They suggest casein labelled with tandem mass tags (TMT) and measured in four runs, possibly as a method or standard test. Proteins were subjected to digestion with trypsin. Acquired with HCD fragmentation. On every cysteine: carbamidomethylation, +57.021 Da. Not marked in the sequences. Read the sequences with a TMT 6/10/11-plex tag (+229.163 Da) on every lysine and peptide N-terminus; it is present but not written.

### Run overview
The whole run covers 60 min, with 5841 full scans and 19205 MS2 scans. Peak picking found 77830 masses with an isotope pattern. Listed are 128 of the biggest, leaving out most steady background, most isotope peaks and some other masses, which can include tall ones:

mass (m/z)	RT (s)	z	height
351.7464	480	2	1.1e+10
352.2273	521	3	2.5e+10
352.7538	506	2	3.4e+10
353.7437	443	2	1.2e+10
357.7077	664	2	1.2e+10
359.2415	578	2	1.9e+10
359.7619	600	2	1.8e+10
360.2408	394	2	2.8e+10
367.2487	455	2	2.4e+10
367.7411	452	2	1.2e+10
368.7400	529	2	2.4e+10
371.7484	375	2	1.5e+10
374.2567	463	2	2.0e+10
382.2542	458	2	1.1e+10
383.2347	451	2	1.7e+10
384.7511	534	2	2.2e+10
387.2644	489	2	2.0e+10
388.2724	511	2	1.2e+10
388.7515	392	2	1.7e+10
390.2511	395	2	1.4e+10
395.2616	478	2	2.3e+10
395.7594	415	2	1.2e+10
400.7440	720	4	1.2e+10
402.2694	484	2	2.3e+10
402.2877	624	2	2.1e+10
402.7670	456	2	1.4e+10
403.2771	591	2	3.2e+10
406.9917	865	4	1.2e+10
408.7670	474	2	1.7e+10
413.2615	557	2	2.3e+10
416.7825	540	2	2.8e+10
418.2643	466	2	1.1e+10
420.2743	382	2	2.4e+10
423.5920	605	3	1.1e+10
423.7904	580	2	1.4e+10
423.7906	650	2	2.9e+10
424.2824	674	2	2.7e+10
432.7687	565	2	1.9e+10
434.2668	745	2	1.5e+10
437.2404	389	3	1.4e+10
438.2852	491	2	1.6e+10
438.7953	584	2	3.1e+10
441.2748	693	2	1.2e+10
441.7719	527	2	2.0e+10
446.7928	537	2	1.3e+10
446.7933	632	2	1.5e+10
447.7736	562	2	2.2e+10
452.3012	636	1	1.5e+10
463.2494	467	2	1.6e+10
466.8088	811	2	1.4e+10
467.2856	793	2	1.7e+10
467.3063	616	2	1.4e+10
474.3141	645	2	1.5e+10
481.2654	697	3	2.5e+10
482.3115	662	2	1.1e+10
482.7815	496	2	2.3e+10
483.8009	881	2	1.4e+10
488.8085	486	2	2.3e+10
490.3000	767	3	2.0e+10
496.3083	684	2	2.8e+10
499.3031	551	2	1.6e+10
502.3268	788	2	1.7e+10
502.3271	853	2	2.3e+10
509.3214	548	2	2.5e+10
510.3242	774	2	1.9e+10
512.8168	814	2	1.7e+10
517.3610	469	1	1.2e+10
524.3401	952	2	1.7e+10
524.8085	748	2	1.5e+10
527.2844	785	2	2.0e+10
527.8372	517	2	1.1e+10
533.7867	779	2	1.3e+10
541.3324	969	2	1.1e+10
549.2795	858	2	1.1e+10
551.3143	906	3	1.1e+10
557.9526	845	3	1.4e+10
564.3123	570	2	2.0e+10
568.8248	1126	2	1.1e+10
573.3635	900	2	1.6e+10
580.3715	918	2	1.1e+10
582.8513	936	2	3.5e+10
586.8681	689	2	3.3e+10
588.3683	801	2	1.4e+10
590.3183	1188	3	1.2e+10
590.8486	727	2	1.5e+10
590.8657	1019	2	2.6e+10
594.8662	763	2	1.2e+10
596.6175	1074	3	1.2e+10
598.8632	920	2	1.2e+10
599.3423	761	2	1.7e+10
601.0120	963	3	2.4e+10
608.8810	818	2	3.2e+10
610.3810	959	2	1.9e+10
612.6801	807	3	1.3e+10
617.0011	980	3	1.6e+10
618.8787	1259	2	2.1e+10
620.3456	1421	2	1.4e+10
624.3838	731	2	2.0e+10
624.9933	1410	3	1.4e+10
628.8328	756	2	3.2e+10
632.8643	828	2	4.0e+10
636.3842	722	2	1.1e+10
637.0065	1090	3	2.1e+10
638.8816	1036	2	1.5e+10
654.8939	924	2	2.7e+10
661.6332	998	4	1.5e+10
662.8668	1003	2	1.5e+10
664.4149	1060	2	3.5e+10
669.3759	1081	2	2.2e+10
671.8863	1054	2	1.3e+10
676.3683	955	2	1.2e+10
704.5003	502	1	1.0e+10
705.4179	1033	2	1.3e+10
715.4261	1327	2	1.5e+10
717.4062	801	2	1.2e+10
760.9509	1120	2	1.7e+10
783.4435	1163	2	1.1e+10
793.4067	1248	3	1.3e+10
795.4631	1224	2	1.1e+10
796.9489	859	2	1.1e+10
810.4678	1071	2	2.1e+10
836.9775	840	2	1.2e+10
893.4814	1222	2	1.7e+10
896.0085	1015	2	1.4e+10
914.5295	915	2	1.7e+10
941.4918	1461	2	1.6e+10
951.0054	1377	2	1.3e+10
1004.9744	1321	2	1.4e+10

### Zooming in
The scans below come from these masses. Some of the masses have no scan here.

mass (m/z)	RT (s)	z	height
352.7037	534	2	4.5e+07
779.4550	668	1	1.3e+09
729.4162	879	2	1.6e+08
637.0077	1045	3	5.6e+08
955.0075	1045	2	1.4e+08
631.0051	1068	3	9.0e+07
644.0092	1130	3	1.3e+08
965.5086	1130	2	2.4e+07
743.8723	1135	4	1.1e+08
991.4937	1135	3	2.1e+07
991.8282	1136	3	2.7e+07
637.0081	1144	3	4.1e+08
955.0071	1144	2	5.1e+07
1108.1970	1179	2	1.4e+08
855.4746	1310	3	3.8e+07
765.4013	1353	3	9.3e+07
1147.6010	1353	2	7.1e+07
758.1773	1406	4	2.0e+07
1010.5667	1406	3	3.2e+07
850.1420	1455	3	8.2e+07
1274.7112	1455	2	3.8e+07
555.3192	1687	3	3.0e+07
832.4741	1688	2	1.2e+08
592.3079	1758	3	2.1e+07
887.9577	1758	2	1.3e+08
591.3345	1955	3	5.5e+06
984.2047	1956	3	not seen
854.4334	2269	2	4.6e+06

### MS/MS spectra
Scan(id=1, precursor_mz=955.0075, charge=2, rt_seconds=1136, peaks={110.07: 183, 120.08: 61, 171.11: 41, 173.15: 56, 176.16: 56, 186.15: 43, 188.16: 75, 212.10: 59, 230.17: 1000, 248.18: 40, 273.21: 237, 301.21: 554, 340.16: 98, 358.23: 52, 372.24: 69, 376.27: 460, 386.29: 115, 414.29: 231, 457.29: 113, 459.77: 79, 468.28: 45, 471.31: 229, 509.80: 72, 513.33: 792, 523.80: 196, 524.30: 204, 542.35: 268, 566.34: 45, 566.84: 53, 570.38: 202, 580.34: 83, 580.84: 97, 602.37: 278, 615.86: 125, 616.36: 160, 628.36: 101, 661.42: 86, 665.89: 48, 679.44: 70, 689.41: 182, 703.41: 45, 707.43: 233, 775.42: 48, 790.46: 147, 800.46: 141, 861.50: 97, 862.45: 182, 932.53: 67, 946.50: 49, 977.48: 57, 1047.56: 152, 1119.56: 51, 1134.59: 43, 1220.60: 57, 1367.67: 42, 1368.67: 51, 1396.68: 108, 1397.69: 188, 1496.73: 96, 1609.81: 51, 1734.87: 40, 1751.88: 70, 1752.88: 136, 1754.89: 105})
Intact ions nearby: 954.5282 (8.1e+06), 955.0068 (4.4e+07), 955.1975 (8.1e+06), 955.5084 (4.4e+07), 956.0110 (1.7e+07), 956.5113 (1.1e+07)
Explained peaks: 230.17 [whole tag], 513.33 [y2], 301.21 [b1], 376.27 [y1], 542.35 [b4], 273.21 [a1], 414.29 [b2], 471.31 [b3], 110.07 [imm H], 862.45 [y5], 689.41 [b5], 1047.56 [b9], 790.46 [b6], 386.29 [a2], 1396.68 [b12], 628.36 [y3], 861.50 [b7], 661.42 [a5], 932.53 [b8], 120.08 [imm F], 1220.60 [y9], 977.48 [y6], 1368.67 [y10+i], 1119.56 [y8], 946.50 [precursor-17^2], 775.42 [y4], 1134.59 [b10], 1367.67 [y10], 171.11 [int(IG)]
Candidate peptides:
- AIGAFTAADSFDHK | near certain, 99%

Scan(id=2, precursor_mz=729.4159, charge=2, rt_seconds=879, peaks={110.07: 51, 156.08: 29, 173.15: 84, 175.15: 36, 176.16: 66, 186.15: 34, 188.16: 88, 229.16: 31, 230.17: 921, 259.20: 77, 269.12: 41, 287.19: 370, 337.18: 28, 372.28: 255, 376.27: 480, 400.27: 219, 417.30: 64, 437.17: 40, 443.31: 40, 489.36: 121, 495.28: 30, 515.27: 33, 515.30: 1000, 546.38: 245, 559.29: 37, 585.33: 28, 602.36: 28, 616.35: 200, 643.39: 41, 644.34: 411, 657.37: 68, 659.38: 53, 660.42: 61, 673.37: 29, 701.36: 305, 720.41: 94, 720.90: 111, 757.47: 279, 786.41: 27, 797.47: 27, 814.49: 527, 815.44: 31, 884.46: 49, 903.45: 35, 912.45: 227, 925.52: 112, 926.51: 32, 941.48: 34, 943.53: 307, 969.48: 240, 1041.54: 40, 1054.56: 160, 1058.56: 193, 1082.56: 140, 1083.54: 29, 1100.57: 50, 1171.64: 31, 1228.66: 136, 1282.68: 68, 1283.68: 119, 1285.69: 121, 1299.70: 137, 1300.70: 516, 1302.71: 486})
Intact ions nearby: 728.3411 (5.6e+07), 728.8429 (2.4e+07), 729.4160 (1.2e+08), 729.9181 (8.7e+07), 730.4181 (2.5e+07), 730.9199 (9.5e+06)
Explained peaks: 515.30 [b3], 230.17 [whole tag], 814.49 [y6], 376.27 [y1], 644.34 [b4], 287.19 [b1], 943.53 [y7], 701.36 [b5], 757.47 [y5], 372.28 [a2], 546.38 [y3], 969.48 [b8], 912.45 [b7], 400.27 [b2], 616.35 [a4], 1058.56 [y8], 1054.56 [a9], 1082.56 [b9], 489.36 [y2], 925.52 [y7-18], 720.90 [precursor-17^2], 720.41 [precursor-18^2], 259.20 [a1], 660.42 [y4], 884.46 [a7], 269.12 [int(GPN)], 643.39 [y4-17], 1041.54 [y8-17], 941.48 [a8], 926.51 [y7-17], 1171.64 [y9], 673.37 [a5], 797.47 [y6-17]
Candidate peptides:
- GIDEGPNGLK | near certain, 99%

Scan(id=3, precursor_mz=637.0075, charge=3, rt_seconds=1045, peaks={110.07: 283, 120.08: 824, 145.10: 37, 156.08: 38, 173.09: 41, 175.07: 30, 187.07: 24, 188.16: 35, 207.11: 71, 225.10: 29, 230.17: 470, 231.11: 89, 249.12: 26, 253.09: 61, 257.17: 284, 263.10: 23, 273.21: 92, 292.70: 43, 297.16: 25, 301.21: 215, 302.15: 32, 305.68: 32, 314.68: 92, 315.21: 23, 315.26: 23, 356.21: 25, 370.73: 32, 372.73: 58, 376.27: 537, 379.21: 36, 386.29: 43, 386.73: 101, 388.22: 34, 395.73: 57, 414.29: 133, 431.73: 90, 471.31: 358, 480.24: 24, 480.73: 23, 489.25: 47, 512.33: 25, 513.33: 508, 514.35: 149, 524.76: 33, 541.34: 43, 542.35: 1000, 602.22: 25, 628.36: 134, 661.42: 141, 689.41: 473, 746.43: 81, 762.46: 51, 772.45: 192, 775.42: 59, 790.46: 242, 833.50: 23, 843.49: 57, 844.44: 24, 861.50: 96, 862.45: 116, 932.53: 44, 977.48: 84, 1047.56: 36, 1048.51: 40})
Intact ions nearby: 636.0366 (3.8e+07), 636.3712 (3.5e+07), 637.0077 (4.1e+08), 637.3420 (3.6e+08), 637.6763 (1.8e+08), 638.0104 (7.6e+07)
The same neutral mass as scan 1, in a different charge state, but 2 min earlier. The peaks in common include scan 1's b8, b9, y1, y2, y3, y4, y5 and y6.
Explained peaks: 542.35 [b4], 120.08 [imm F], 376.27 [y1], 513.33 [y2], 689.41 [b5], 230.17 [whole tag], 471.31 [b3], 257.17 [y2^2], 110.07 [imm H], 790.46 [b6], 301.21 [b1], 772.45 [b6-18], 514.35 [a4], 661.42 [a5], 628.36 [y3], 414.29 [b2], 862.45 [y5], 861.50 [b7], 273.21 [a1], 314.68 [y3^2], 431.73 [y5^2], 231.11 [int(FT-18)], 977.48 [y6], 253.09 [int(DH)], 775.42 [y4], 843.49 [b7-18], 762.46 [a6], 489.25 [y6^2], 932.53 [b8], 386.29 [a2], 173.09 [int(TA)], 1048.51 [y7], 145.10 [int(TA-28)], 379.21 [y4-18^2], 1047.56 [b9], 388.22 [y4^2], 524.76 [y7^2], 305.68 [y3-18^2], 225.10 [int(DH-28)], 249.12 [int(FT)], 187.07 [int(AD)], 480.24 [y6-18^2], 844.44 [y5-18], 833.50 [a7], 263.10 [int(FD)], 480.73 [y6-17^2]
Candidate peptides:
- AIGAFTAADSFDHK | near certain, 99%

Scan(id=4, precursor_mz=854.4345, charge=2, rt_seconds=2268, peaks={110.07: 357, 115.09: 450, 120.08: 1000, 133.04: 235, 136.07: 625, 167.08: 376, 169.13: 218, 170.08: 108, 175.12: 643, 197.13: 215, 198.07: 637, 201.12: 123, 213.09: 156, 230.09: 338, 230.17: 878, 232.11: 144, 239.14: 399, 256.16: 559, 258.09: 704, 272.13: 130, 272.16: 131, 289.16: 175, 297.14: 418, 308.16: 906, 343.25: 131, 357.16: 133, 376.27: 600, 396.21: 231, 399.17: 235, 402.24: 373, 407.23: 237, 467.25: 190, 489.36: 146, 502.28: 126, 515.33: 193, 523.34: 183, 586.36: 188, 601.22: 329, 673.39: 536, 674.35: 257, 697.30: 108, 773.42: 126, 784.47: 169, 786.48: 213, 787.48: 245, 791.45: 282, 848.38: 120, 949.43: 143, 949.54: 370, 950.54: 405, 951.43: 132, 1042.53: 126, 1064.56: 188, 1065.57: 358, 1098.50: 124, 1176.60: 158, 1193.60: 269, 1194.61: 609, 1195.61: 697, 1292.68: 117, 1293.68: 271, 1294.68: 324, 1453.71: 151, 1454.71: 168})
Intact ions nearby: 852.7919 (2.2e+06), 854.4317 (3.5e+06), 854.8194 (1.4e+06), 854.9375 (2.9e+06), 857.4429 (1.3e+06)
Explained peaks: none
Candidate peptides: none found

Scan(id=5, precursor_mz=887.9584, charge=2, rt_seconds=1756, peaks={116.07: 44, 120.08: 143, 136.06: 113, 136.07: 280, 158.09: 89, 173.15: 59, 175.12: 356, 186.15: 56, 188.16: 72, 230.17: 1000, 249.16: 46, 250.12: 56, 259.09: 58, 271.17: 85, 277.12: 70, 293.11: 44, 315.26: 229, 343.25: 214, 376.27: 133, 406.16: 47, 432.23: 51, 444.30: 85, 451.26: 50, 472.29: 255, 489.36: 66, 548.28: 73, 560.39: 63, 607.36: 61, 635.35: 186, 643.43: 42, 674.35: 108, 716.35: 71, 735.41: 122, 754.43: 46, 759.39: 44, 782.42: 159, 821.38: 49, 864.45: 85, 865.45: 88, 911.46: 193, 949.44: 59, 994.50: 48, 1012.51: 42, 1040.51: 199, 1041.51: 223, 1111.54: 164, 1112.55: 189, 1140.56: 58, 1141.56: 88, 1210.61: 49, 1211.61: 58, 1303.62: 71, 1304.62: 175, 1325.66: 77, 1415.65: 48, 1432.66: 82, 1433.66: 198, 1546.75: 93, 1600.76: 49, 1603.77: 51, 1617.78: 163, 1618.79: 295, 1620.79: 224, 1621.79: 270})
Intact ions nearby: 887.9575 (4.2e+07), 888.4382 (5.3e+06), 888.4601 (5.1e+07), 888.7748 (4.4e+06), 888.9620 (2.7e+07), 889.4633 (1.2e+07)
Explained peaks: 230.17 [whole tag], 175.12 [y1], 136.07 [imm Y], 472.29 [b2], 315.26 [a1], 1041.51 [b6+i], 343.25 [b1], 1040.51 [b6], 911.46 [b5], 1112.55 [b7+i], 635.35 [b3], 1111.54 [b7], 782.42 [b4], 120.08 [imm F], 735.41 [y6], 158.09 [y1-17], 865.45 [y7+i], 864.45 [y7], 444.30 [a2], 271.17 [y2-17], 1432.66 [y11], 548.28 [y4-17], 1303.62 [y10], 277.12 [int(FE)], 607.36 [a3], 1211.61 [b8+i], 1140.56 [y9], 259.09 [int(EE)], 451.26 [y3], 1210.61 [b8], 406.16 [int(FEE)], 754.43 [a4], 293.11 [int(EY)], 1012.51 [a6]
Candidate peptides:
- IEYFEEAVNYLR | near certain, 99%

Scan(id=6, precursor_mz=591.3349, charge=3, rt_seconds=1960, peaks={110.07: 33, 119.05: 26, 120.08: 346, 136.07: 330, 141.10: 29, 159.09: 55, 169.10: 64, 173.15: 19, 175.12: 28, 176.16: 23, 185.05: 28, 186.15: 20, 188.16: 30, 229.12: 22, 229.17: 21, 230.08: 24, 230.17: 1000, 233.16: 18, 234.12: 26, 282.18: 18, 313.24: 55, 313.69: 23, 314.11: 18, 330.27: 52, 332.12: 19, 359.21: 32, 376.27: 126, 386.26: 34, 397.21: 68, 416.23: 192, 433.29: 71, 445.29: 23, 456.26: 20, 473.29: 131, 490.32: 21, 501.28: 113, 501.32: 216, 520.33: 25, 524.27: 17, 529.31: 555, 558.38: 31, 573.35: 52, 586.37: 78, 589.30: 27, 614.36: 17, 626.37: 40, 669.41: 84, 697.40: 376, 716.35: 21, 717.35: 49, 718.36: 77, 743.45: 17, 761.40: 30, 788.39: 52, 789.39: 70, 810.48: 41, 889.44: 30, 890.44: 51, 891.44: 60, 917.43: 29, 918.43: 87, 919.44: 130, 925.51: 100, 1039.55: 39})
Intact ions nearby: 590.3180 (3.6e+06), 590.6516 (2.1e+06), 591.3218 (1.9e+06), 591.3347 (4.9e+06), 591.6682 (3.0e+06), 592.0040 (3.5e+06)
Explained peaks: 230.17 [whole tag], 529.31 [b3], 697.40 [b5], 120.08 [imm F], 501.32 [a3], 416.23 [b2], 473.29 [y2], 376.27 [y1], 925.51 [b7], 669.41 [a5], 586.37 [y3], 397.21 [int(PALD)], 169.10 [int(PA)], 810.48 [b6], 626.37 [b4], 1039.55 [b8], 359.21 [b1], 141.10 [int(PA-28)], 230.08 [int(DN)], 229.12 [int(LD)], 456.26 [y2-17], 282.18 [int(IPA)]
Candidate peptides:
- EGIPALDNFLD(-18.01)K | very likely, 90%

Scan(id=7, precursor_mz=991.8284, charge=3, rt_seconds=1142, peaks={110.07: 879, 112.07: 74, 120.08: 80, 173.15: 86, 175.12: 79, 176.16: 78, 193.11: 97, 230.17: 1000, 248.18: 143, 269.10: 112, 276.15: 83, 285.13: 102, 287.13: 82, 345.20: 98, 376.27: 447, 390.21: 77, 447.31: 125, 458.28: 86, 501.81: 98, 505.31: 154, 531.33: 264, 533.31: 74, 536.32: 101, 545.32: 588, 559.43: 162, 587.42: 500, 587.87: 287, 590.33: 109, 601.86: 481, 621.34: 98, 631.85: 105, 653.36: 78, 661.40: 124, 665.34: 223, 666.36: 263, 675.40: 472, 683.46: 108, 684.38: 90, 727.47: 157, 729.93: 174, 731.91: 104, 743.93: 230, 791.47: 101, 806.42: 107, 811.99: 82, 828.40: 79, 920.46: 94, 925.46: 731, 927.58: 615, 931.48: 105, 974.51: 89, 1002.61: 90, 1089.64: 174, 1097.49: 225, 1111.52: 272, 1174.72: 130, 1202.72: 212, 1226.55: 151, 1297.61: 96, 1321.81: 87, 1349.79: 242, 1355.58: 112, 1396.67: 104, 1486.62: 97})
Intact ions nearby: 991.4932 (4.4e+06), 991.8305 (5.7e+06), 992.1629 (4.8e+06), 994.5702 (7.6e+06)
Explained peaks: 230.17 [whole tag], 110.07 [imm H], 925.46 [y5], 545.32 [b6^2], 587.42 [b1], 601.86 [b7^2], 675.40 [b8^2], 376.27 [y1], 1111.52 [y7], 1349.79 [b8], 743.93 [b9^2], 665.34 [y3], 1202.72 [b7], 1089.64 [b6], 559.43 [a1], 505.31 [y2], 1226.55 [y8], 1174.72 [a7], 1355.58 [y9], 269.10 [int(HM)], 931.48 [b12^2], 285.13 [int(FH)], 536.32 [b6-18^2], 501.81 [b5^2], 1486.62 [y10], 1002.61 [b5], 120.08 [imm F], 828.40 [y4]
Candidate peptides:
- KPFGNSLFHMEDGEPYCEK selected as M+1 | near certain, 99%

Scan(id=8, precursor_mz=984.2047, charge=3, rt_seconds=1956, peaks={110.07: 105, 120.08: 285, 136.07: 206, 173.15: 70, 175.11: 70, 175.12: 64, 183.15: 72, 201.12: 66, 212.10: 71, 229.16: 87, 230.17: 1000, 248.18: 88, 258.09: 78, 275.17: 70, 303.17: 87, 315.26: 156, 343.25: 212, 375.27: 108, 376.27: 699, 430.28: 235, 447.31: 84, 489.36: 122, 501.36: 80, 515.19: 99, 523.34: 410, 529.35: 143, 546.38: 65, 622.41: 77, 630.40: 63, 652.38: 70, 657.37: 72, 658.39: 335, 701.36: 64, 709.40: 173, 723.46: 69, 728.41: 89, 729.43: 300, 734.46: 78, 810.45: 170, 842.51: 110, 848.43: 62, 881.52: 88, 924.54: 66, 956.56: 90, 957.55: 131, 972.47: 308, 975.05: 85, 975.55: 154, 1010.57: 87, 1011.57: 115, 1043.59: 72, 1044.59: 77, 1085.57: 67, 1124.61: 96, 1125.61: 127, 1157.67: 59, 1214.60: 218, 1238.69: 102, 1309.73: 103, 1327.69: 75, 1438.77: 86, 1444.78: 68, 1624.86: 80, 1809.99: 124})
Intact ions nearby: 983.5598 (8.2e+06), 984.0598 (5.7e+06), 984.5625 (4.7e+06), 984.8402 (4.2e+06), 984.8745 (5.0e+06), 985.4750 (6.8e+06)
Explained peaks: 230.17 [whole tag], 376.27 [y1], 972.47 [b8], 120.08 [imm F], 1214.60 [b10], 529.35 [y3-17], 489.36 [y2], 1011.57 [y7-17], 728.41 [b6], 881.52 [y6], 734.46 [y5], 1327.69 [b11], 657.37 [b5], 1085.57 [b9], 546.38 [y3], 630.40 [y4-17]
Candidate peptides:
- GIEAGAEDLEILPNGLTFFSTGLK | very likely, 90%

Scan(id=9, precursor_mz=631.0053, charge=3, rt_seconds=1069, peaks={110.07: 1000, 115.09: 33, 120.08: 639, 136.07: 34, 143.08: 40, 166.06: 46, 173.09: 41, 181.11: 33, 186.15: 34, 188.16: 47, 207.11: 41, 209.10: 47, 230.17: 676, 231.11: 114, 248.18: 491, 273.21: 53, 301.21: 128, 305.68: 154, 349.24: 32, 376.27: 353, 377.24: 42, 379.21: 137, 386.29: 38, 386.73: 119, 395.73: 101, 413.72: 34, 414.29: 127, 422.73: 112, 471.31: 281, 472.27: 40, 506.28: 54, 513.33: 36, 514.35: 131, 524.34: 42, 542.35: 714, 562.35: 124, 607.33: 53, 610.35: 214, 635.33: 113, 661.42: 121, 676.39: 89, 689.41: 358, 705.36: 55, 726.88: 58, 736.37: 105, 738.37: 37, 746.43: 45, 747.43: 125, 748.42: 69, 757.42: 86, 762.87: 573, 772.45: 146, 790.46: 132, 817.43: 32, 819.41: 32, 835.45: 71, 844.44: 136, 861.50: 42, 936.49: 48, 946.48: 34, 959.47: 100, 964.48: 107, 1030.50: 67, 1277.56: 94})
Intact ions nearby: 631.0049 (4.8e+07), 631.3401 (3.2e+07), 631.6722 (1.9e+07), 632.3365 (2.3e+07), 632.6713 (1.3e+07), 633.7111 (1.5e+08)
Compared with scan 1, this peptide measures about 18.01 Da lighter. Shared peaks include scan 1's b2, b3, b4, b5, b6, b7, y1 and y2. Moved by the same mass: that scan's y3 to 610.35, y4 to 757.42, y5 to 844.44, y6 to 959.47.
Explained peaks: 110.07 [imm H], 542.35 [b4], 230.17 [whole tag], 120.08 [imm F], 689.41 [b5], 376.27 [y1], 471.31 [b3], 610.35 [y3], 305.68 [y3^2], 772.45 [b6-18], 379.21 [y4^2], 844.44 [y5], 790.46 [b6], 514.35 [a4], 301.21 [b1], 414.29 [b2], 661.42 [a5], 422.73 [y5^2], 959.47 [y6], 757.42 [y4], 1030.50 [y7], 273.21 [a1], 861.50 [b7], 173.09 [int(TA)], 143.08 [int(AA)], 386.29 [a2], 513.33 [y2], 413.72 [y5-18^2], 115.09 [int(AA-28)]
Candidate peptides:
- AIGAFTAADSFD(-18.01)HK | very likely, 90%

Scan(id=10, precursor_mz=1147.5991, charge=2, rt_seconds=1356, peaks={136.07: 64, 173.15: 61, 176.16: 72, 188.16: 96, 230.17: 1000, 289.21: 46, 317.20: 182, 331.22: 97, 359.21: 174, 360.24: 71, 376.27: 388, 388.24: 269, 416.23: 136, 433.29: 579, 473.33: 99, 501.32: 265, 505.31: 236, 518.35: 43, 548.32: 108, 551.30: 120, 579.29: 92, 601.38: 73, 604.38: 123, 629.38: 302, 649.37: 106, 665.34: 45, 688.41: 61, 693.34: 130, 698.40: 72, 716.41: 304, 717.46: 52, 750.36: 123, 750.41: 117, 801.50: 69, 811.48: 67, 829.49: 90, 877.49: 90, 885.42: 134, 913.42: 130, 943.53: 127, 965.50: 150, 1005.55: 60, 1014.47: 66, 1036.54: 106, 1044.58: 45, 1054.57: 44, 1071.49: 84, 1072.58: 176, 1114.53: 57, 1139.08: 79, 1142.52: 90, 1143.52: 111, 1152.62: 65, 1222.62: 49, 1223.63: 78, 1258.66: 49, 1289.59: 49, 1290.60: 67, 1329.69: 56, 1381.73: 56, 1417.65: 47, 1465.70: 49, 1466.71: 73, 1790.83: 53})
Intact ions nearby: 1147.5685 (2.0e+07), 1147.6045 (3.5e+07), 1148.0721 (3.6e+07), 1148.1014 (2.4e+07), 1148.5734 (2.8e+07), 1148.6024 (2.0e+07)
Explained peaks: 230.17 [whole tag], 433.29 [y2], 376.27 [y1], 716.41 [b5], 629.38 [b4], 388.24 [b2], 501.32 [b3], 317.20 [b1], 1072.58 [b8], 965.50 [y7], 943.53 [b7], 750.41 [y5], 548.32 [y3], 649.37 [y4], 1036.54 [y8], 473.33 [a3], 829.49 [b6], 1139.08 [precursor-17^2], 601.38 [a4], 1466.71 [y11+i], 698.40 [b5-18], 360.24 [a2], 801.50 [a6], 811.48 [b6-18], 688.41 [a5], 1329.69 [b10], 1258.66 [b9], 1465.70 [y11], 1222.62 [y9], 289.21 [a1], 1044.58 [a8], 1054.57 [b8-18]
Candidate peptides:
- SALQSINEWASQTTDGK | near certain, 99%
Looks chimeric with: EGYNGYTGAFQCLVEK/2 at m/z 1147.57, with 416.23 [b2], 505.31 [y2], 579.29 [b3], 604.38 [y3], 693.34 [b4], 717.46 [y4], 750.36 [b5], 877.49 [y5], 913.42 [b6], 1005.55 [y6], 1014.47 [b7], 1071.49 [b8], 1142.52 [b9], 1152.62 [y7], 1289.59 [b10], 1381.73 [y10], 1417.65 [b11]

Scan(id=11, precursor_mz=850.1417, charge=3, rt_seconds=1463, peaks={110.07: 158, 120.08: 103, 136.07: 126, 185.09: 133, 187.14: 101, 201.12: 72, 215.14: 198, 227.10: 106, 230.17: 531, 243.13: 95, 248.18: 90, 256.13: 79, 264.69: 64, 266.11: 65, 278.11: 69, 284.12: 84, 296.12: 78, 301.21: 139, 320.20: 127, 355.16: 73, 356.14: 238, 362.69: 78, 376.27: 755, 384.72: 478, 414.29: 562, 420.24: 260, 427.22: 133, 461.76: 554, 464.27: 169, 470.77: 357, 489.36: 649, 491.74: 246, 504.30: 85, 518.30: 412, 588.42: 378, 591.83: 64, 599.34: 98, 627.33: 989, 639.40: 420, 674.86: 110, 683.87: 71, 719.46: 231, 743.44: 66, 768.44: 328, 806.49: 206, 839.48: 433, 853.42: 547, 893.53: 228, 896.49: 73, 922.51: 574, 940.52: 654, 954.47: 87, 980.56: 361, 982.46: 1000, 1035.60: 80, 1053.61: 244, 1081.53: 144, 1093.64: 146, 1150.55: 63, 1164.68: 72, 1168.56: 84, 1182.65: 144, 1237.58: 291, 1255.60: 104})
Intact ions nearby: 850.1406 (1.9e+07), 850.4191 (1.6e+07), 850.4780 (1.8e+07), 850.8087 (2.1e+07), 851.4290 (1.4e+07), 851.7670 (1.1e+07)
Explained peaks: 376.27 [y1], 940.52 [b7], 489.36 [y2], 922.51 [b7-18], 414.29 [b2], 230.17 [whole tag], 839.48 [b6], 639.40 [b4], 588.42 [y3], 980.56 [y7], 768.44 [b5], 1053.61 [b8], 719.46 [y4], 893.53 [y6], 806.49 [y5], 215.14 [int(TI)], 1093.64 [y8], 1182.65 [b9], 301.21 [b1], 187.14 [int(TI-28)], 243.13 [int(IE)], 1035.60 [b8-18], 355.16 [int(PQE)], 1164.68 [y9], 201.12 [int(IS)]
Candidate peptides:
- ALPQEATIETTAISSSMVIK | near certain, 99%

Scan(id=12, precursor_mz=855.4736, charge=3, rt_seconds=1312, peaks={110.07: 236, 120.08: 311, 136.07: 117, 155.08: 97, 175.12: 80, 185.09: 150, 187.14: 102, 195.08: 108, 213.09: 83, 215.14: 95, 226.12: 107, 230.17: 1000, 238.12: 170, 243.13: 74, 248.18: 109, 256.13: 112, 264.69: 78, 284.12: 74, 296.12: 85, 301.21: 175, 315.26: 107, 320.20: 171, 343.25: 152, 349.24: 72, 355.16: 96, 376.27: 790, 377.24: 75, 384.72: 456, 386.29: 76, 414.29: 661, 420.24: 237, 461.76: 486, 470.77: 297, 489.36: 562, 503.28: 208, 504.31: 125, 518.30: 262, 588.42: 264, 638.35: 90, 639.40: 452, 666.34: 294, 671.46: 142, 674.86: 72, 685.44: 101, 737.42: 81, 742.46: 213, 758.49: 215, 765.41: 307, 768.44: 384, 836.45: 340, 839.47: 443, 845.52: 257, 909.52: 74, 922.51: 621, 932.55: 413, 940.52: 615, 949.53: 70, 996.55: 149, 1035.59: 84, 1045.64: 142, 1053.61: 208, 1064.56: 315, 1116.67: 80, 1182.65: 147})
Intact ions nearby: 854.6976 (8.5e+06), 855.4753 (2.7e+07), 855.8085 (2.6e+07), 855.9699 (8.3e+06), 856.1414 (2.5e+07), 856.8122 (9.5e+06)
Compared with scan 11, the neutral mass is about 16.00 Da heavier. Shared peaks include scan 11's b5, b6, b7, b8, b9, y1, y2 and y3. Shifted by that mass: scan 11's y6 to 909.52, y7 to 996.55.
Explained peaks: 230.17 [whole tag], 376.27 [y1], 414.29 [b2], 922.51 [b7-18], 940.52 [b7], 489.36 [y2], 639.40 [b4], 839.47 [b6], 932.55 [y7-64], 768.44 [b5], 588.42 [y3], 845.52 [y6-64], 758.49 [y5-64], 1053.61 [b8], 301.21 [b1], 996.55 [y7], 1182.65 [b9], 1045.64 [y8-64], 671.46 [y4-64], 355.16 [int(PQE)], 1035.59 [b8-18], 1116.67 [y9-64], 386.29 [a2], 909.52 [y6]
Candidate peptides:
- ALPQEATIETTAISSSM(+15.99)VIK | near certain, 99%

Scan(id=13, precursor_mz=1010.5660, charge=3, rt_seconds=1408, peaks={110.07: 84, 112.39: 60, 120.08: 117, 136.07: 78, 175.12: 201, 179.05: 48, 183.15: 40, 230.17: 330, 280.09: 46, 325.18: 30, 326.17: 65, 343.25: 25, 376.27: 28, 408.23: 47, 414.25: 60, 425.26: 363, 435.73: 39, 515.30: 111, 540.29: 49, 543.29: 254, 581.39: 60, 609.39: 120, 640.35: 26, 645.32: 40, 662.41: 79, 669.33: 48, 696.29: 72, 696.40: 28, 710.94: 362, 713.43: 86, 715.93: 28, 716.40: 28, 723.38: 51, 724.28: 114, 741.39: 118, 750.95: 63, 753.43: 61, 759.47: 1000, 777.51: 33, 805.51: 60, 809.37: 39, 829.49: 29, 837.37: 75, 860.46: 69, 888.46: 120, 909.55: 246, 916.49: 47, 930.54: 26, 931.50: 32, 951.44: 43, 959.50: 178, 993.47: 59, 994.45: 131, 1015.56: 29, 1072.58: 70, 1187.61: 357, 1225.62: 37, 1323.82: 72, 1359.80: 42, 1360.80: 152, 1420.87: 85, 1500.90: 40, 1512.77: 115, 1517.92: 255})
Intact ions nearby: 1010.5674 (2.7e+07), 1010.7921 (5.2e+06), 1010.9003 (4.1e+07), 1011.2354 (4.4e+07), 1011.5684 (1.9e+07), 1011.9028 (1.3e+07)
Explained peaks: 759.47 [y12^2], 710.94 [y11^2], 1187.61 [b9], 230.17 [whole tag], 1517.92 [y12], 543.29 [b3], 909.55 [y8], 175.12 [y1], 959.50 [b7], 609.39 [int(PPGK)], 888.46 [b6], 741.39 [b5], 120.08 [imm F], 1512.77 [b12], 515.30 [a3], 713.43 [y6], 1420.87 [y11], 662.41 [y10^2], 1323.82 [y10], 1072.58 [b8], 860.46 [a6], 326.17 [int(LDP)], 750.95 [y12-17^2], 805.51 [int(PPGKPV)], 414.25 [b2], 723.38 [b5-18], 645.32 [int(PTFALD)], 1500.90 [y12-17], 931.50 [a7], 325.18 [int(PLN)], 696.40 [y6-17], 640.35 [b4]
Candidate peptides:
- PSEPTFALDPIDPPGKPVPLNITR | near certain, 99%

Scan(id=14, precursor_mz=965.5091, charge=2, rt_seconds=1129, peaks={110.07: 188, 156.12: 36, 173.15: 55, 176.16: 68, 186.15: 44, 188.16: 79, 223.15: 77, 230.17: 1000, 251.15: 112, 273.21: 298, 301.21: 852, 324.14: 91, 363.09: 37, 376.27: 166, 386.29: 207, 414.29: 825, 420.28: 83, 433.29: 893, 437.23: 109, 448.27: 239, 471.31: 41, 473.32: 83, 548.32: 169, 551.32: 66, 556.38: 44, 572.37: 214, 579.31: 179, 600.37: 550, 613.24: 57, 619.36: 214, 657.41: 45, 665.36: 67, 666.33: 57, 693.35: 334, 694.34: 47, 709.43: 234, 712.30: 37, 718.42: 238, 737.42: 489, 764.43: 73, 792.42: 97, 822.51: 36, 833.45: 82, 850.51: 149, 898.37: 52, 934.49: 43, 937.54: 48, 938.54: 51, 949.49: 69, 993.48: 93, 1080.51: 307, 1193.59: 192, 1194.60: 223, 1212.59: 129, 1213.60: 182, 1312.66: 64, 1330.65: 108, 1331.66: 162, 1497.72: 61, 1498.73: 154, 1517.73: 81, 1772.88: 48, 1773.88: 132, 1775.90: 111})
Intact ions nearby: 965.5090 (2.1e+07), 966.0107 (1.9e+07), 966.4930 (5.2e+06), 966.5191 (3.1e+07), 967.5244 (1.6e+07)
Explained peaks: 230.17 [whole tag], 433.29 [y2], 301.21 [b1], 414.29 [b2], 600.37 [b3], 737.42 [b4], 1080.51 [y8], 273.21 [a1], 718.42 [y5], 709.43 [a4], 1194.60 [y9+i], 572.37 [a3], 619.36 [y4], 386.29 [a2], 1193.59 [y9], 110.07 [imm H], 1213.60 [b8+i], 548.32 [y3], 376.27 [y1], 1331.66 [y10+i], 1498.73 [y11-18], 850.51 [b5], 1212.59 [b8], 251.15 [int(HL)], 437.23 [int(LWH)], 1330.65 [y10], 993.48 [y7], 324.14 [int(WH)], 833.45 [y6], 223.15 [int(HL-28)], 1497.72 [b11], 938.54 [b6+i], 937.54 [b6], 363.09 [int(SCD)], 822.51 [a5]
Candidate peptides:
- ALWHLSCDVADGK | near certain, 99%

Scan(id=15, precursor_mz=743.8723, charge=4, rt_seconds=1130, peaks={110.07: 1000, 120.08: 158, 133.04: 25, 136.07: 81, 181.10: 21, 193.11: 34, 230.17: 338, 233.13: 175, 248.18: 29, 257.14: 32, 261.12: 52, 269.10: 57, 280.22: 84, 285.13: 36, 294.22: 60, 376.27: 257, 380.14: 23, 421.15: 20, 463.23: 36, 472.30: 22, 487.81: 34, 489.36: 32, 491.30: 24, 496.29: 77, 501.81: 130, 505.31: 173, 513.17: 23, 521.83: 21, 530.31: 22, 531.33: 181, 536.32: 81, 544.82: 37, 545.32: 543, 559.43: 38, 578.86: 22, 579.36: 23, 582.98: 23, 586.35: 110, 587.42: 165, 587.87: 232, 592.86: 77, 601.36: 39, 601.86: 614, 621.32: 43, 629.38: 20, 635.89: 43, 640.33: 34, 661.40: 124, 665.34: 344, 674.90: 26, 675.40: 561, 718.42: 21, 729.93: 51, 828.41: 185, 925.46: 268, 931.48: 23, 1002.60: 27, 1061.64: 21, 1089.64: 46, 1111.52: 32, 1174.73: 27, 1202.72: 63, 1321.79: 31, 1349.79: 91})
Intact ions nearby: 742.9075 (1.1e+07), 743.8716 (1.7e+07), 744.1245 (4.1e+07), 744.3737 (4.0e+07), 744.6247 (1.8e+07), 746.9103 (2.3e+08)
Explained peaks: 110.07 [imm H], 601.86 [b7^2], 675.40 [b8^2], 545.32 [b6^2], 665.34 [y3], 230.17 [whole tag], 925.46 [y5], 376.27 [y1], 828.41 [y4], 233.13 [int(PY-28)], 505.31 [y2], 587.42 [b1], 120.08 [imm F], 501.81 [b5^2], 1349.79 [b8], 136.07 [imm Y], 536.32 [b6-18^2], 592.86 [b7-18^2], 496.29 [b9^3], 1202.72 [b7], 294.22 [b1^2], 269.10 [int(HM)], 261.12 [int(PY)], 1089.64 [b6], 621.32 [b12^3], 559.43 [a1], 285.13 [int(FH)], 463.23 [y5^2], 640.33 [b13^3], 257.14 [int(FH-28)], 1111.52 [y7], 1321.79 [a8], 1002.60 [b5], 1174.73 [a7], 133.04 [imm C(cam)], 513.17 [int(HMED)], 931.48 [b12^2], 582.98 [b11^3], 1061.64 [a6], 421.15 [int(PYC)]
Candidate peptides:
- KPFGNSLFHMEDGEPYCEK | near certain, 99%

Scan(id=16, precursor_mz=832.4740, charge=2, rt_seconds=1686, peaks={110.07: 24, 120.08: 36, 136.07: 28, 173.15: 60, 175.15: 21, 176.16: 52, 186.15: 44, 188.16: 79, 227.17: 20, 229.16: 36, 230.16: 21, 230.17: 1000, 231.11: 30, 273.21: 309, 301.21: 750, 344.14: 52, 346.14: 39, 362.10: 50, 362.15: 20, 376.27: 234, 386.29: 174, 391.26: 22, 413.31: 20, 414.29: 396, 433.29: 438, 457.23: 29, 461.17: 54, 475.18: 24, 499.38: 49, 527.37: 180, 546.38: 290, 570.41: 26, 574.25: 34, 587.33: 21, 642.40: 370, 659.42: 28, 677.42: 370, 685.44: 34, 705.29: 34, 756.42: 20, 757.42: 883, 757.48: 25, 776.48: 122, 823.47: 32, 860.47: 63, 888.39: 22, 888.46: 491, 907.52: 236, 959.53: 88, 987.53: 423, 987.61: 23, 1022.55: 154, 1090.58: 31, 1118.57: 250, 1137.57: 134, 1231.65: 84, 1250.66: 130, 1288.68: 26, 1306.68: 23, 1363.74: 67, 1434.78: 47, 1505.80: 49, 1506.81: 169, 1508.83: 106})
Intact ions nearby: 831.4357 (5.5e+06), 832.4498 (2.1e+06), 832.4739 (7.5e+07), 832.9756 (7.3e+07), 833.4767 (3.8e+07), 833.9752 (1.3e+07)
Explained peaks: 230.17 [whole tag], 757.42 [b5], 301.21 [b1], 888.46 [b6], 433.29 [y2], 987.53 [b7], 414.29 [b2], 642.40 [b4], 677.42 [y4], 273.21 [a1], 546.38 [y3], 1118.57 [b8], 907.52 [y6], 376.27 [y1], 527.37 [b3], 386.29 [a2], 1022.55 [y7], 1137.57 [y8], 1250.66 [y9], 776.48 [y5], 959.53 [a7], 1231.65 [b9], 1363.74 [y10], 860.47 [a6], 461.17 [int(DDMV)], 344.14 [int(LDD)], 362.10 [int(DDM)], 499.38 [a3], 346.14 [int(DMV)], 823.47 [precursor-18^2], 1090.58 [a8], 231.11 [int(MV)], 457.23 [int(ILDD)], 1288.68 [b10], 475.18 [int(LDDM)], 227.17 [int(IL)], 362.15 [int(MVM)]
Candidate peptides:
- AILDDMVMLGK | near certain, 99%

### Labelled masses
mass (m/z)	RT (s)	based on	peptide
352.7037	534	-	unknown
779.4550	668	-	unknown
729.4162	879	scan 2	GIDEGPNGLK
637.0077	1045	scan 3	AIGAFTAADSFDHK
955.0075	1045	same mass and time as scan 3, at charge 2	AIGAFTAADSFDHK
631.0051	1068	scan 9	AIGAFTAADSFD(-18.01)HK
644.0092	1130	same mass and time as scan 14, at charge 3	ALWHLSCDVADGK
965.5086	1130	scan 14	ALWHLSCDVADGK
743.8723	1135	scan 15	KPFGNSLFHMEDGEPYCEK
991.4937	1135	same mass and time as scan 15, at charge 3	KPFGNSLFHMEDGEPYCEK
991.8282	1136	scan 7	KPFGNSLFHMEDGEPYCEK selected as M+1
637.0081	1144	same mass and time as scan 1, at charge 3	AIGAFTAADSFDHK
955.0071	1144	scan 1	AIGAFTAADSFDHK
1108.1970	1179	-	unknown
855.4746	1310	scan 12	ALPQEATIETTAISSSM(+15.99)VIK
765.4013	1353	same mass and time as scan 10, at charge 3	SALQSINEWASQTTDGK
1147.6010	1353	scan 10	SALQSINEWASQTTDGK
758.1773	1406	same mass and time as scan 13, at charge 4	PSEPTFALDPIDPPGKPVPLNITR
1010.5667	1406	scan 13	PSEPTFALDPIDPPGKPVPLNITR
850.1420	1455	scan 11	ALPQEATIETTAISSSMVIK
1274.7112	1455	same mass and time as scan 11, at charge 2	ALPQEATIETTAISSSMVIK
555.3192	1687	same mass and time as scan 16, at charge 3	AILDDMVMLGK
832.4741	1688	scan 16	AILDDMVMLGK
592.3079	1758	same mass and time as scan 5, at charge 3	IEYFEEAVNYLR
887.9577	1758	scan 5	IEYFEEAVNYLR
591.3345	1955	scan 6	EGIPALDNFLD(-18.01)K
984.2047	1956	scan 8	GIEAGAEDLEILPNGLTFFSTGLK
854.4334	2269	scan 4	unknown